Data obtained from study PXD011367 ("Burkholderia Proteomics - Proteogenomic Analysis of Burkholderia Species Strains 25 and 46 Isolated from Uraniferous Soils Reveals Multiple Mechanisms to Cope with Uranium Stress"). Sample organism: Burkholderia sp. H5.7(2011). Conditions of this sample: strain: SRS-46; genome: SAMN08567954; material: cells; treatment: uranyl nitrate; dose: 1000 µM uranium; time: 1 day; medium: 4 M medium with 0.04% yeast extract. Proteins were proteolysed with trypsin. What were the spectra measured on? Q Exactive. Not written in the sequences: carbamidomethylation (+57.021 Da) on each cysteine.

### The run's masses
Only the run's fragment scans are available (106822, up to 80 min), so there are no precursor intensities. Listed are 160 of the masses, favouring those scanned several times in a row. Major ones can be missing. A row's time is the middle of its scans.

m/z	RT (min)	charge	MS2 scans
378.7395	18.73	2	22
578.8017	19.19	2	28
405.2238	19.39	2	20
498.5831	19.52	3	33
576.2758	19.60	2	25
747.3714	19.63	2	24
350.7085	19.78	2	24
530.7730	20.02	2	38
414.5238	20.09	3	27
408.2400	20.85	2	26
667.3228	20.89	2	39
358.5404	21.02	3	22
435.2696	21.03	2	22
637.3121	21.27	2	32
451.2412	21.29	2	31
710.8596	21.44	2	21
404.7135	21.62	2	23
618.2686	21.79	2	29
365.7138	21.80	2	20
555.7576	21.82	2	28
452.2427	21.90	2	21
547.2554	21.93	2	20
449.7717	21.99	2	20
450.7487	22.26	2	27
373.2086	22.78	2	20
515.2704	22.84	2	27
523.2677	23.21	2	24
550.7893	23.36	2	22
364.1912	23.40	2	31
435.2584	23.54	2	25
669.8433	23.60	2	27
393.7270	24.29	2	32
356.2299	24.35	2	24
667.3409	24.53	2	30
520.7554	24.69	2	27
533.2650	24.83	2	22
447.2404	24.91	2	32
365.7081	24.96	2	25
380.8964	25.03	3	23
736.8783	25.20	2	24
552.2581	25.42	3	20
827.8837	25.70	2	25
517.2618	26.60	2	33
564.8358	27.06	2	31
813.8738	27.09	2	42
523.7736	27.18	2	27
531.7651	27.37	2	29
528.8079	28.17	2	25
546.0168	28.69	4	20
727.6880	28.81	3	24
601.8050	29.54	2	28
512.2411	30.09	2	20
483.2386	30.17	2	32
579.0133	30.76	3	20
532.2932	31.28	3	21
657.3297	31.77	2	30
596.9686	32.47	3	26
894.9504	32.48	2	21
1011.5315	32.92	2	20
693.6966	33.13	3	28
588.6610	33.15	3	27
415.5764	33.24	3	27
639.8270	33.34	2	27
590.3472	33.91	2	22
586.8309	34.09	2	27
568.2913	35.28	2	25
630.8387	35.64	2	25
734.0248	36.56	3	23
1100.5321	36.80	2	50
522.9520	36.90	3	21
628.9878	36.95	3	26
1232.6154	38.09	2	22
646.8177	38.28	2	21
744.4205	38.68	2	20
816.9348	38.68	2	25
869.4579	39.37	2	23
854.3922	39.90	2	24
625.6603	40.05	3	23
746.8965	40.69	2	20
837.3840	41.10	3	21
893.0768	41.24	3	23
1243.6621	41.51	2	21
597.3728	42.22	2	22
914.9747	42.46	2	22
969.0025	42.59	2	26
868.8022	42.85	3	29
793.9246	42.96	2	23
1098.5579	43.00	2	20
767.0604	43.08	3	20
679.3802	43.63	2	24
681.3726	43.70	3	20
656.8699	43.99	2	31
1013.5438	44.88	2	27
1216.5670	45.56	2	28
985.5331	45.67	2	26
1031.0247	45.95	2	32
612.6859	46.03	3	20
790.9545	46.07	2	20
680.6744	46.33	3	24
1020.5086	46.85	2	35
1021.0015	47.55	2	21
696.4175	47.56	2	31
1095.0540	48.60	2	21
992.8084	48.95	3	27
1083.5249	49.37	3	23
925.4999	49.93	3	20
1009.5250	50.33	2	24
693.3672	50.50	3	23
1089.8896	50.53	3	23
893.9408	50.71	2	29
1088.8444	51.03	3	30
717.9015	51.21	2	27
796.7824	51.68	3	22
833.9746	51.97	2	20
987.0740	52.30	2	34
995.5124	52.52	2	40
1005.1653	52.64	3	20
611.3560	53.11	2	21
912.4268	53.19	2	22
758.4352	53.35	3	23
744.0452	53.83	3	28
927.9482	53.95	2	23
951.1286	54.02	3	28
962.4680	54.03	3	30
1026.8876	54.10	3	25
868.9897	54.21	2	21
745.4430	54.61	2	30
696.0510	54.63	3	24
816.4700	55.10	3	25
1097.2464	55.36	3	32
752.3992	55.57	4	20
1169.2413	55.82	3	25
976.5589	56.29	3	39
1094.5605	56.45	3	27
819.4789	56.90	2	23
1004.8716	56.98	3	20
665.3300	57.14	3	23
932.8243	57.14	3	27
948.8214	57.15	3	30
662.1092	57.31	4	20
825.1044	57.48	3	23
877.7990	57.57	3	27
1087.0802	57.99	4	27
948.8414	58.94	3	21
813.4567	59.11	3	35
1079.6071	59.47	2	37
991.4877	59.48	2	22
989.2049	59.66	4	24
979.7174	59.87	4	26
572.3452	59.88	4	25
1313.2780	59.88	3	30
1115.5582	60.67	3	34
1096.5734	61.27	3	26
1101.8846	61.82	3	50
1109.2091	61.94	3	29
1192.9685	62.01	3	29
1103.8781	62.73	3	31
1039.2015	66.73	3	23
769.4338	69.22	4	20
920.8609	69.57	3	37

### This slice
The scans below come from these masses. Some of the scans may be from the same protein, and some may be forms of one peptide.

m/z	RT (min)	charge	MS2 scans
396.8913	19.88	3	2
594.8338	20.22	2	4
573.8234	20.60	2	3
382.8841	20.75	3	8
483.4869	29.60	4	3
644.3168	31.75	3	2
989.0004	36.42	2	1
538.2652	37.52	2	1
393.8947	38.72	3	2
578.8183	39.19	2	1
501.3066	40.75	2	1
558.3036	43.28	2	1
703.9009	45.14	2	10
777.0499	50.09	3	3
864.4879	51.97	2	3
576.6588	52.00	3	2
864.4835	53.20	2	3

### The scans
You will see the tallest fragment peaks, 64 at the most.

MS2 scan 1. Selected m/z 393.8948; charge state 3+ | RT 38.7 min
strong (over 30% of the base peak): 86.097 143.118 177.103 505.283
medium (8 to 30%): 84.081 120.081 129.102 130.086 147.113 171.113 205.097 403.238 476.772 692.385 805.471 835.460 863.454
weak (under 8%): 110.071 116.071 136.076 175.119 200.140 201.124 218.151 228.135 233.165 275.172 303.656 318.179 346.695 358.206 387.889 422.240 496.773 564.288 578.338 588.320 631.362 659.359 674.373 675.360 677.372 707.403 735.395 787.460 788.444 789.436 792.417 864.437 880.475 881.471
Interpreted peaks:
143.118  a2
86.097  immonium L/I
505.283  y9++
177.103  int(GF-CO)
120.081  immonium F
805.471  y7
692.385  y6
84.081  immonium K-NH3
129.102  y1-H2O
171.113  b2
403.238  y7++
147.113  y1
130.086  y1-NH3
205.097  int(GF)
476.772  y8++
788.444  y7-NH3
675.360  y6-NH3
201.124  y2-NH3
218.151  y2
275.172  y3
228.135  b3
200.140  a3
578.338  y5
496.773  y9-NH3++
346.695  y6++
422.240  y4
387.889  parent-H2O+++
318.179  int(LGF)
Plausible peptides:
1. GLGFLNRFGAK - 99%

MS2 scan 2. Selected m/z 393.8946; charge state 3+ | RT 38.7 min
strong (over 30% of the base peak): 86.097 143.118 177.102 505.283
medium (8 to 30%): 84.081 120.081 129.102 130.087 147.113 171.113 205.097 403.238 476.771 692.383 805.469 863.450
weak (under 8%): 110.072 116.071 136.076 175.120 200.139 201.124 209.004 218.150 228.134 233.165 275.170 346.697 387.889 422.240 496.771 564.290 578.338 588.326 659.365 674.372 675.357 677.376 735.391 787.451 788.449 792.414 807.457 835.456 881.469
Same precursor as scan 1 and at about the same time. Shared peaks include that scan's y4, y5, y6, y6++, y7, y7++, y8++ and y9++.
Interpreted peaks:
143.118  a2
86.097  immonium L/I
505.283  y9++
177.102  int(GF-CO)
120.081  immonium F
805.469  y7
692.383  y6
129.102  y1-H2O
84.081  immonium K-NH3
171.113  b2
147.113  y1
403.238  y7++
130.087  y1-NH3
476.771  y8++
205.097  int(GF)
675.357  y6-NH3
788.449  y7-NH3
218.150  y2
201.124  y2-NH3
422.240  y4
275.170  y3
228.134  b3
578.338  y5
496.771  y9-NH3++
200.139  a3
346.697  y6++
387.889  parent-H2O+++
Plausible peptides:
1. GLGFLNRFGAK - 99%

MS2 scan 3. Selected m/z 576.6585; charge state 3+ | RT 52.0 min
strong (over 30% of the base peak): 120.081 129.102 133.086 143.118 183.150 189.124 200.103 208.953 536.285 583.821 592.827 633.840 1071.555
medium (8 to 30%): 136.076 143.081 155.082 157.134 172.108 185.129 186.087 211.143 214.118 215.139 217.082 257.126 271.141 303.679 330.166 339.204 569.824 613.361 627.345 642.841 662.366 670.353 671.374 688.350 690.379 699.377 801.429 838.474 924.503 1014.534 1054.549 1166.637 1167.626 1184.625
Interpreted peaks:
189.124  y2
592.827  b11++
536.285  b10++
200.103  b2
633.840  b12-NH3++
583.821  b11-H2O++
1071.555  b10
271.141  b3
214.118  int(VGG)
1167.626  b11-NH3
1054.549  b10-NH3
186.087  int(GGA)
172.108  a2
330.166  int(ELS)
143.081  int(AA)
157.134  int(AI-CO)
662.366  b13-NH3++
690.379  b14-H2O++
215.139  int(IT)
838.474  b8-NH3
924.503  b9-H2O
1166.637  b11-H2O
699.377  b14++
613.361  b6
217.082  int(SE)
185.129  int(AI)
Plausible peptides:
1. QAAITKELSEIVGGAAAV - 90%

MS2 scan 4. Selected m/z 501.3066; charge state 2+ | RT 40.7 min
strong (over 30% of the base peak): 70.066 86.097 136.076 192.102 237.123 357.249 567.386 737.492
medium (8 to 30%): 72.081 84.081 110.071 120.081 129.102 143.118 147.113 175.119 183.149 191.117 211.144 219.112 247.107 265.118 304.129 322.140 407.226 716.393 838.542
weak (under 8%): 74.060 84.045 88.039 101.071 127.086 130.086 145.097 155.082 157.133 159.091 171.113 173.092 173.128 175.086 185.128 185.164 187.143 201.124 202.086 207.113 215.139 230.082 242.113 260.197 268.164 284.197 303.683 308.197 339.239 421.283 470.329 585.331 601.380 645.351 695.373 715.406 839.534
Interpreted peaks:
136.076  immonium Y
357.249  y3
86.097  immonium L/I
567.386  y5
237.123  a2
737.492  y7
70.066  immonium P
304.129  b3-H2O
129.102  y1-H2O
147.113  y1
265.118  b2
211.144  int(IP)
838.542  y8
143.118  int(GI-CO)
84.081  immonium K-NH3
322.140  b3
183.149  int(IP-CO)
247.107  b2-H2O
268.164  int(GIP)
130.086  y1-NH3
339.239  y3-H2O
260.197  y2
74.060  immonium T
470.329  y4
284.197  y5++
308.197  int(PLP)
421.283  int(IPLP)
171.113  int(GI)
Plausible peptides:
1. YTGIPLPLK - 99%

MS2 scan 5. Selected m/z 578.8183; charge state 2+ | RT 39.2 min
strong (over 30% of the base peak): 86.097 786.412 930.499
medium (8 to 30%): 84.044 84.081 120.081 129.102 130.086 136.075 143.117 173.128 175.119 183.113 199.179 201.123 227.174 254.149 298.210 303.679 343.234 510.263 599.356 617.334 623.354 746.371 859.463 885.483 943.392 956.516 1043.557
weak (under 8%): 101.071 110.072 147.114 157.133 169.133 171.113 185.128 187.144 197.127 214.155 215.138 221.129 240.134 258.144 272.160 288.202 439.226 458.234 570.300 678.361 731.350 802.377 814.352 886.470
Interpreted peaks:
86.097  immonium L/I
786.412  y6
175.119  y1
254.149  b3-H2O
623.354  y5
510.263  y4
1043.557  y9
885.483  y7
956.516  y8
183.113  b2-H2O
136.075  immonium Y
173.128  a2
201.123  b2
143.117  int(AV-CO)
439.226  y3
157.133  int(IA-CO)
185.128  int(IA)
171.113  int(AV)
258.144  int(SAV)
272.160  b3
570.300  parent-NH3++
240.134  int(SAV-H2O)
Plausible peptides:
1. LSAVYIAYTR - 45%
2. LSAVYLAYTR - 45%
The I/L forms fit the peaks equally well.

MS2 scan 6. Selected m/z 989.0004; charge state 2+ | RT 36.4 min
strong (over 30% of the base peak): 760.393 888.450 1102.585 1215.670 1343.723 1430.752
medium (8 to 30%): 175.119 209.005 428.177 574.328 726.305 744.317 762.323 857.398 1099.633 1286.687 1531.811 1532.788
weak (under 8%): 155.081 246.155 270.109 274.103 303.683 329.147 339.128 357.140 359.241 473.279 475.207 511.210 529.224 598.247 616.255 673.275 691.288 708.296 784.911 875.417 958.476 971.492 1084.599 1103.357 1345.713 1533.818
Interpreted peaks:
1102.585  y10
1343.723  y13
1215.670  y11
760.393  y7
1430.752  y14
888.450  y8
1531.811  y15
744.317  b9-H2O
1286.687  y12
574.328  y5
428.177  b5-H2O
762.323  b9
175.119  y1
857.398  b10-H2O
529.224  b6-H2O
971.492  y9-H2O
246.155  y2
673.275  b8-H2O
875.417  b10
616.255  b7-H2O
473.279  y4
691.288  b8
274.103  int(TDG)
270.109  b3-H2O
155.081  b2-H2O
359.241  y3
Plausible peptides:
1. ATDGTTSGAILTQGETNLAR - 99%

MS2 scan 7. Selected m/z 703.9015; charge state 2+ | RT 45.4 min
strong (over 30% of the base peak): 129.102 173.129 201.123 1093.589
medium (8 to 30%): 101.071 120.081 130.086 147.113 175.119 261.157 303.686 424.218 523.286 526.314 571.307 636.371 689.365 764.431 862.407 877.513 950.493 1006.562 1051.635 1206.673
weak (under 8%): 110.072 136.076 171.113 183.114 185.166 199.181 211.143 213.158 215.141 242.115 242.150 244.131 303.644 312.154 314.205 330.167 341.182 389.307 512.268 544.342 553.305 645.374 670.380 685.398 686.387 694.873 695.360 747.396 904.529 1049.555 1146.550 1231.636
Interpreted peaks:
173.129  a2
201.123  b2
129.102  y1-H2O
1093.589  y9
1206.673  y10
424.218  y3
147.113  y1
523.286  y4
636.371  y5
101.071  immonium Q
130.086  y1-NH3
1006.562  y8
764.431  y6
261.157  y2
877.513  y7
747.396  y6-NH3
136.076  immonium Y
512.268  b5-H2O
314.205  b3
312.154  int(ISE-H2O)
330.167  int(ISE)
242.150  int(LQ)
244.131  y2-NH3
213.158  int(VI)
183.114  b2-H2O
185.166  int(VI-CO)
Plausible peptides:
1. TVISELQLVYNK - 99%

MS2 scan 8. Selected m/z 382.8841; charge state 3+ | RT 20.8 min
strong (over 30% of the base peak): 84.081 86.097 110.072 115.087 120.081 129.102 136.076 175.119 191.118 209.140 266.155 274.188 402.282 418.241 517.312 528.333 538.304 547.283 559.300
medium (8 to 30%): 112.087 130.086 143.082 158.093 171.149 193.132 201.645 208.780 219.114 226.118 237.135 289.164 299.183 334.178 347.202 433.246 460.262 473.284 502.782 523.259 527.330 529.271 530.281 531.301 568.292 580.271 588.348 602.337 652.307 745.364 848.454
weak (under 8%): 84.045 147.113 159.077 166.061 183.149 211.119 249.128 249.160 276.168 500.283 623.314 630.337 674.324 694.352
Interpreted peaks:
175.119  y1
136.076  immonium Y
402.282  y3
538.304  y9++
517.312  y4
559.300  b5
274.188  y2
84.081  immonium K-NH3
115.087  a2
588.348  y5
299.183  b3
745.364  b7
193.132  y3-NH3++
531.301  a5
502.782  y8++
602.337  a6
143.082  b2
158.093  y1-NH3
201.645  y3++
112.087  immonium R-NH3
630.337  b6
500.283  y4-NH3
Plausible peptides:
1. AARPYADKVR - 99%

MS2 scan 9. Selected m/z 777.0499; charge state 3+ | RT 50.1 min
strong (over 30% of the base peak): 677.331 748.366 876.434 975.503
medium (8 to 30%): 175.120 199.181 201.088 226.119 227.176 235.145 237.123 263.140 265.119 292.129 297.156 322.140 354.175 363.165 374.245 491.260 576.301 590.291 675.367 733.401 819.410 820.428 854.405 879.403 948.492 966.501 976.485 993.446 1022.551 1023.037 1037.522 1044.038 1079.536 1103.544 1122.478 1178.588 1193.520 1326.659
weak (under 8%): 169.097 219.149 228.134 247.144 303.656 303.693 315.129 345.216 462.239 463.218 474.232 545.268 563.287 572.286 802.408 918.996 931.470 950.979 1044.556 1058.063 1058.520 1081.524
Interpreted peaks:
748.366  y7
677.331  y6
235.145  a2
820.428  b7-H2O
1193.520  y11
948.492  b8-H2O
993.446  y9
675.367  b6
175.120  y1
263.140  b2
879.403  y8
590.291  y5
1122.478  y10
966.501  b8
576.301  b5
1037.522  b9
363.165  int(YQA)
463.218  b4
462.239  int(VYQA)
315.129  int(AEN)
572.286  y5-H2O
Plausible peptides:
1. YVEALVYQAVAENMASEQSAR - 90%

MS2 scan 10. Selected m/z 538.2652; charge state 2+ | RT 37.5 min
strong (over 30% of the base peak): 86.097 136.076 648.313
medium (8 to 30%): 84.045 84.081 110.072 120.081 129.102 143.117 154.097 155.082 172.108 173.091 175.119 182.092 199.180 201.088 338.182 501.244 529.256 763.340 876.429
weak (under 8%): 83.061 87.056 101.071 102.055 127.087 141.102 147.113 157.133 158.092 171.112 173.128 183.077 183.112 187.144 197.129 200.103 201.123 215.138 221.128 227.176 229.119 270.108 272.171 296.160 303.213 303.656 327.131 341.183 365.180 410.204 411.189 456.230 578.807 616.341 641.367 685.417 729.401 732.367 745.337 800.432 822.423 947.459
Interpreted peaks:
86.097  immonium L/I
136.076  immonium Y
648.313  y4
763.340  y5
529.256  parent-H2O++
175.119  y1
876.429  y6
120.081  immonium F
182.092  b2-H2O
501.244  y3
84.045  immonium Q-NH3
338.182  y2
172.108  a2
410.204  b4-H2O
327.131  int(YY)
200.103  b2
947.459  y7
101.071  a1
229.119  int(LD)
201.123  int(LD-CO)
183.077  b2-NH3
296.160  b3-NH3
158.092  y1-NH3
411.189  b4-NH3
Plausible peptides:
1. QALDFYYR - 99%

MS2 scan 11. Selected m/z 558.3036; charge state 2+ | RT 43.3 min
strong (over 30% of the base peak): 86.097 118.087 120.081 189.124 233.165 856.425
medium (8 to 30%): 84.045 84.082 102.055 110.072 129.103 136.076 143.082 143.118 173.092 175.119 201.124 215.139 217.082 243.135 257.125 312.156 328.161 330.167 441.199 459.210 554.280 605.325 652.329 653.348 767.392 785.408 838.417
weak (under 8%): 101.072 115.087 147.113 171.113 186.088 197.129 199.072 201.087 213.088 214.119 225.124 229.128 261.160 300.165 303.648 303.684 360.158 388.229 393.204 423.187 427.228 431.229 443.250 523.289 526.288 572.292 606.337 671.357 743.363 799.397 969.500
Interpreted peaks:
86.097  immonium L/I
118.087  y1
189.124  y2
215.139  a2
459.210  b4
441.199  b4-H2O
330.167  b3
554.280  b5-H2O
143.082  int(AA)
785.408  b8
257.125  int(GGAA)
653.348  b6-H2O
312.156  b3-H2O
201.124  int(LS)
84.045  immonium E-H2O
102.055  a1
217.082  int(SE)
243.135  b2
767.392  b8-H2O
572.292  b5
186.088  int(GGA)
115.087  int(AA-CO)
671.357  b6
225.124  b2-H2O
214.119  int(VGG)
199.072  int(SE-H2O)
171.113  y2-H2O
443.250  int(LSEI)
Plausible peptides:
1. ELSEIVGGAAAV - 99%

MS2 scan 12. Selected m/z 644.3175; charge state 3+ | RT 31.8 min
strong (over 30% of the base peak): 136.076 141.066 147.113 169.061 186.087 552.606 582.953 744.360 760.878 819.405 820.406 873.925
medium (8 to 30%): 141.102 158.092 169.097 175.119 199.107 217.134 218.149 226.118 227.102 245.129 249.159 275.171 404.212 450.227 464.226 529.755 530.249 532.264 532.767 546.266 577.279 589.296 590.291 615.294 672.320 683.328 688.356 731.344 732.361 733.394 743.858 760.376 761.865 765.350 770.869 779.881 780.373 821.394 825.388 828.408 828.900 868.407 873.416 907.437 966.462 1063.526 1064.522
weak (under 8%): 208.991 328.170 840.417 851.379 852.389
Interpreted peaks:
186.087  b2
147.113  y1
820.406  y8 isotope
819.405  y8
169.061  b2-NH3
136.076  immonium Y
688.356  y7
589.296  y6
683.328  int(PEYRH)
275.171  y3
868.407  b7
218.149  y2
780.373  int(PEYRHP)
760.376  y13++
532.264  y10++
966.462  y9
546.266  int(PEYR)
158.092  a2
404.212  y4
873.416  y15++
731.344  b6
1063.526  y10
852.389  b7-NH3 isotope
851.379  b7-NH3
Plausible peptides:
1. ANPEYRHPFMVANEGAK - 99%

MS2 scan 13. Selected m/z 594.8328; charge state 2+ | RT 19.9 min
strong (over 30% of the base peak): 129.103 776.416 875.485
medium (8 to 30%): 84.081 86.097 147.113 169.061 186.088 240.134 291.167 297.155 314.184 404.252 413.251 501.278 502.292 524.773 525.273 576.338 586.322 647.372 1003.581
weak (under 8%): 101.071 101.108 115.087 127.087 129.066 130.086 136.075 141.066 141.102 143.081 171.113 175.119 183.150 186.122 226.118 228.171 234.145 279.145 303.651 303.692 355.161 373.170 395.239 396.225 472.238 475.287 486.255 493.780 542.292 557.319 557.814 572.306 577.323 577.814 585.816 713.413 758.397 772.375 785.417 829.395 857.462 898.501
Interpreted peaks:
129.103  y1-H2O
776.416  y8
875.485  y9
502.292  y10++
84.081  immonium K-NH3
186.088  b2
291.167  y3
1003.581  y10
413.251  b4
647.372  y7
169.061  b2-NH3
404.252  y4
147.113  y1
586.322  parent-NH3++
86.097  immonium L/I
297.155  b3-NH3
576.338  y6
314.184  b3
475.287  y5
234.145  y2
395.239  b4-H2O
493.780  y10-NH3++
130.086  y1-NH3
373.170  int(EATA)
557.319  y11-H2O++
542.292  b5
396.225  b4-NH3
228.171  int(KV)
785.417  b8
101.071  immonium Q
898.501  b9
557.814  y11-NH3++
101.108  immonium K
171.113  int(IG)
Plausible peptides:
1. GQKVEATAIGSK - 99%

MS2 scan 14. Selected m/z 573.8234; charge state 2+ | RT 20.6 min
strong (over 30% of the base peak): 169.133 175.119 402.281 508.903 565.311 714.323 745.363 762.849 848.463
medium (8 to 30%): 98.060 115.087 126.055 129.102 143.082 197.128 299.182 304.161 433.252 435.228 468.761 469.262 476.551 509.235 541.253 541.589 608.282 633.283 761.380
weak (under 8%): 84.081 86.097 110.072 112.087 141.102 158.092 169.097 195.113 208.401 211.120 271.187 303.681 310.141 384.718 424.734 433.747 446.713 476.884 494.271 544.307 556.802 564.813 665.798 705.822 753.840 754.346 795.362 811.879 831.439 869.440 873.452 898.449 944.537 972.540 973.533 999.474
The same neutral mass as scan 8, in a different charge state and at about the same time. Recurring here: scan 8's b2, b3, b7, y1 and y3.
Interpreted peaks:
402.281  y3
175.119  y1
745.363  b7
848.463  y7
565.311  parent-NH3++
299.182  b3
115.087  a2
143.082  b2
873.452  b8
494.271  y8-NH3++
564.813  parent-H2O++
424.734  y7++
84.081  immonium K-NH3
112.087  immonium R-NH3
271.187  a3
831.439  y7-NH3
158.092  y1-NH3
Plausible peptides:
1. AARPYADKVR - 99%

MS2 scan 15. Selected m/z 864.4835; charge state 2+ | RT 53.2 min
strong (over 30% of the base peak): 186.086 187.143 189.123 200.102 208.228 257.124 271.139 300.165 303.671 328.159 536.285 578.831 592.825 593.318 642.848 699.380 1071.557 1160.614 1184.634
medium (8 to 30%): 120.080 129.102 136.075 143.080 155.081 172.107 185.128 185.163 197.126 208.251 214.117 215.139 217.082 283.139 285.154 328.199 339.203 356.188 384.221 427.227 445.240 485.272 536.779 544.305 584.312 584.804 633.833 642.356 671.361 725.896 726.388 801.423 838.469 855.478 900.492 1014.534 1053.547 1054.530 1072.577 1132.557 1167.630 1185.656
The same neutral mass as scan 3, at another charge. Recurring here: scan 3's b2, b3, b10, b10++, b11++, b14++ and y2.
Interpreted peaks:
200.102  b2
271.139  b3
257.124  int(GGAA)
536.285  b10++
592.825  b11++
1184.634  b11
1071.557  b10
699.380  b14++
186.086  int(GGA)
187.143  int(IT-CO)
189.123  y2
855.478  b8
1054.530  b10-NH3
215.139  int(IT)
384.221  b4
214.117  int(VGG)
1053.547  b10-H2O
1167.630  b11-NH3
633.833  b12-NH3++
725.896  b15-H2O++
143.080  int(AA)
172.107  a2
285.154  int(VGGA)
544.305  y7
838.469  b8-NH3
726.388  b15-NH3++
584.312  b11-NH3++
642.356  b12++
445.240  y6
185.128  int(AI)
485.272  b5
197.126  int(IT-H2O)
217.082  int(SE)
Plausible peptides:
1. QAAITKELSEIVGGAAAV - 99%

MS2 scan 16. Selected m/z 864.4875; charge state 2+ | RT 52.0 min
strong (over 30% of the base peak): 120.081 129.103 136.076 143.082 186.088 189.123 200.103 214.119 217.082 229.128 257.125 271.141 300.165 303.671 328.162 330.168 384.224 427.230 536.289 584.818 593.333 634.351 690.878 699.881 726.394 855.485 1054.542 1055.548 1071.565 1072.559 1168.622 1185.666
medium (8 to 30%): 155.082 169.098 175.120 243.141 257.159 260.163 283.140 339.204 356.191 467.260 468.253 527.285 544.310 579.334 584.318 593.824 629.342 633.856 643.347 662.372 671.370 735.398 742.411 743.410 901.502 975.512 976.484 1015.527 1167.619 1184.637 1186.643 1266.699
The same neutral mass as scan 3, at another charge and at about the same time. Recurring here: that scan's b2, b3, b10, b10++ and y2.
Interpreted peaks:
271.141  b3
257.125  int(GGAA)
200.103  b2
189.123  y2
186.088  int(GGA)
1071.565  b10
214.119  int(VGG)
855.485  b8
536.289  b10++
1055.548  b10-NH3 isotope
384.224  b4
1054.542  b10-NH3
726.394  b15-NH3++
690.878  b14-NH3++
330.168  int(ELS)
1167.619  b11-NH3
633.856  b12-NH3++
260.163  y3
1266.699  b12-NH3
544.310  y7
584.318  b11-NH3++
527.285  b10-H2O++
467.260  b5-H2O
742.411  b7
Plausible peptides:
1. QAAITKELSEIVGGAAAV - 99%

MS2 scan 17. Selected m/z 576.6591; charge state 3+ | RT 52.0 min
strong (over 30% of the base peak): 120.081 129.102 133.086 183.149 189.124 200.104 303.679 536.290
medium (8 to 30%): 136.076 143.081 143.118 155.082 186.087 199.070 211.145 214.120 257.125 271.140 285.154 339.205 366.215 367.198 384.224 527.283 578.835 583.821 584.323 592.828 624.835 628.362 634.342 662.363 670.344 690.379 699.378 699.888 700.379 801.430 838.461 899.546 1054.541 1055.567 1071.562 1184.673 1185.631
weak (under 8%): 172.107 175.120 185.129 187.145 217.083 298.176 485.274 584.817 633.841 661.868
The same precursor as scan 3 and at about the same time. Recurring here: that scan's b2, b3, b10, b10++, b11++, b14++ and y2.
Interpreted peaks:
189.124  y2
536.290  b10++
200.104  b2
1054.541  b10-NH3
592.828  b11++
271.140  b3
1071.562  b10
690.379  b14-H2O++
384.224  b4
1184.673  b11
257.125  int(GGAA)
527.283  b10-H2O++
143.081  int(AA)
214.120  int(VGG)
186.087  int(GGA)
583.821  b11-H2O++
584.323  b11-NH3++
366.215  b4-H2O
367.198  b4-NH3
285.154  int(VGGA)
662.363  b13-NH3++
634.342  b12-NH3++ isotope
838.461  b8-NH3
199.070  int(SE-H2O)
699.378  b14++
185.129  int(AI)
633.841  b12-NH3++
172.107  a2
661.868  b13-H2O++
217.083  int(SE)
485.274  b5
Plausible peptides:
1. QAAITKELSEIVGGAAAV - 90%

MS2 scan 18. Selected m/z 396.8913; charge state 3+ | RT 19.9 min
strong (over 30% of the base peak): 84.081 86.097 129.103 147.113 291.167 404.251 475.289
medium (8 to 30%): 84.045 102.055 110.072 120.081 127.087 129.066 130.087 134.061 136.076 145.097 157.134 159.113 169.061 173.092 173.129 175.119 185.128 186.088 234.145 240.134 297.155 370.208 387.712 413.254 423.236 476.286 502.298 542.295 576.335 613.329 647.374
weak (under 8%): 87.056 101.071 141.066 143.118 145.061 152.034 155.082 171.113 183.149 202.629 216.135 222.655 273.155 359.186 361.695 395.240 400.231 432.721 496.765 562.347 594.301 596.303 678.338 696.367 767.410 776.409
Same neutral mass as scan 13, in a different charge state and at about the same time. The peaks in common include scan 13's y2, y3, y4, y5, y6, y7, y8 and y10++.
Interpreted peaks:
86.097  immonium L/I
129.103  y1-H2O
291.167  y3
84.081  immonium K-NH3
404.251  y4
475.289  y5
147.113  y1
576.335  y6
234.145  y2
130.087  y1-NH3
84.045  immonium E-H2O
173.092  int(AT)
186.088  b2
145.097  int(AT-CO)
157.134  int(AI-CO)
102.055  immonium E
613.329  b6
169.061  b2-NH3
542.295  b5
647.374  y7
413.254  b4
297.155  b3-NH3
502.298  y10++
185.128  int(AI)
273.155  y3-H2O
101.071  immonium Q
143.118  int(IG-CO)
171.113  int(IG)
767.410  b8-H2O
202.629  y4++
216.135  y2-H2O
696.367  b7-H2O
155.082  int(AT-H2O)
776.409  y8
145.061  int(GS)
596.303  b6-NH3
395.240  b4-H2O
Plausible peptides:
1. GQKVEATAIGSK - 99%

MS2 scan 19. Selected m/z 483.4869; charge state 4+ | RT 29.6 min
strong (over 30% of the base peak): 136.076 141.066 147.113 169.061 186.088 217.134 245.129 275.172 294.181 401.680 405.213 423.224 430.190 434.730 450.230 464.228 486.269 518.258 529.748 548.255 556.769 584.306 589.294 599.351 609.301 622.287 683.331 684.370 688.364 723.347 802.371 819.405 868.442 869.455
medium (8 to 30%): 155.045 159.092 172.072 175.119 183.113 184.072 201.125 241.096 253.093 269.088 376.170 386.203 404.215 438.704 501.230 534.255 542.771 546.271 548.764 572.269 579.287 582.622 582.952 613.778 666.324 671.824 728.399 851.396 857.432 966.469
The same neutral mass as scan 12, in a different charge state, but 2 min earlier. Shared peaks include scan 12's b2, y1, y3, y4, y6, y7, y8 and y9.
Interpreted peaks:
147.113  y1
186.088  b2
683.331  int(PEYRH)
169.061  b2-NH3
589.294  y6
275.172  y3
556.769  b9++
819.405  y8
622.287  b10++
518.258  y5
136.076  immonium Y
688.364  y7
548.255  b9-NH3++
802.371  y8-NH3
582.952  y15+++ isotope
546.271  int(PEYR)
201.125  y2-NH3
404.215  y4
671.824  b11++
572.269  y6-NH3
386.203  y4-H2O
501.230  y5-NH3
966.469  y9
582.622  y15+++
613.778  b10-NH3++
376.170  int(PFM)
Plausible peptides:
1. ANPEYRHPFMVANEGAK - 99%

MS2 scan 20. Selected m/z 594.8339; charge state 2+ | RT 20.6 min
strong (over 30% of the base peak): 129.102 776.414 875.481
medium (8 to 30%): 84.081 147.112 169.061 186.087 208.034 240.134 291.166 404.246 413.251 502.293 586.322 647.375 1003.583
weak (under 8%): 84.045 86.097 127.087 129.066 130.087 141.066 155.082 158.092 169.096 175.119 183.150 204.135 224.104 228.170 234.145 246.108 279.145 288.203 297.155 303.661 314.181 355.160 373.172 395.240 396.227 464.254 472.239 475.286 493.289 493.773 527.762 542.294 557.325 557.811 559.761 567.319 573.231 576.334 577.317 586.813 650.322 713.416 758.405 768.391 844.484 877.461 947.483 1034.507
Same neutral mass as scan 18, in a different charge state. The peaks in common include that scan's y2, y3, y4, y5, y6, y7, y8 and y10++.
Interpreted peaks:
129.102  y1-H2O
776.414  y8
875.481  y9
291.166  y3
502.293  y10++
186.087  b2
84.081  immonium K-NH3
413.251  b4
1003.583  y10
647.375  y7
169.061  b2-NH3
147.112  y1
404.246  y4
586.322  parent-NH3++
475.286  y5
576.334  y6
297.155  b3-NH3
758.405  y8-H2O
395.240  b4-H2O
130.087  y1-NH3
234.145  y2
396.227  b4-NH3
314.181  b3
373.172  int(EATA)
493.773  y10-NH3++
86.097  immonium L/I
557.811  y11-NH3++
542.294  b5
84.045  immonium E-H2O
158.092  a2
228.170  int(KV)
493.289  y10-H2O++
768.391  b8-NH3
Plausible peptides:
1. GQKVEATAIGSK - 99%

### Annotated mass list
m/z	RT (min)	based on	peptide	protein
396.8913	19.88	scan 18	GQKVEATAIGSK	atpG
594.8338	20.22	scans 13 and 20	GQKVEATAIGSK	atpG
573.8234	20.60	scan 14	AARPYADKVR	atpG
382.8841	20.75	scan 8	AARPYADKVR	atpG
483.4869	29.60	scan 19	ANPEYRHPFMVANEGAK	a variant or close relative of atpG
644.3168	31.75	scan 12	ANPEYRHPFMVANEGAK	a variant or close relative of atpG
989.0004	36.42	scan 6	ATDGTTSGAILTQGETNLAR	Aminopeptidase N (A0A107GA28)
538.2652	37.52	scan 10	QALDFYYR	Aminopeptidase N (A0A107GA28)
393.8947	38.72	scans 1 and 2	GLGFLNRFGAK	atpG
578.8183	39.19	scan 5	LSAVYIAYTR (I or L uncertain)	atpG
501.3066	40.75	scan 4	YTGIPLPLK	Aminopeptidase N (A0A107GA28)
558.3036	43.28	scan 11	ELSEIVGGAAAV	atpG
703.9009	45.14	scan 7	TVISELQLVYNK	atpG
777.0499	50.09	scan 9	YVEALVYQAVAENMASEQSAR	atpG
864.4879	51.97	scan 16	QAAITKELSEIVGGAAAV	atpG
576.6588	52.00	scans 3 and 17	QAAITKELSEIVGGAAAV	atpG
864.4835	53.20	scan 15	QAAITKELSEIVGGAAAV	atpG

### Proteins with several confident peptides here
- Scans 1, 2, 3, 5, 7, 8, 9, 11, 12, 13, 14, 15, 16, 17, 18, 19 and 20: 9 peptides of ATP synthase gamma chain (atpG, A0A0J5WK63, Burkholderia cepacia) or of its close relatives.
- Scans 4, 6 and 10: 3 peptides of Aminopeptidase N (WL73_08820, A0A107GA28, Burkholderia ubonensis). These scans cover residues 200-219 and 325-341 of its 719 residues.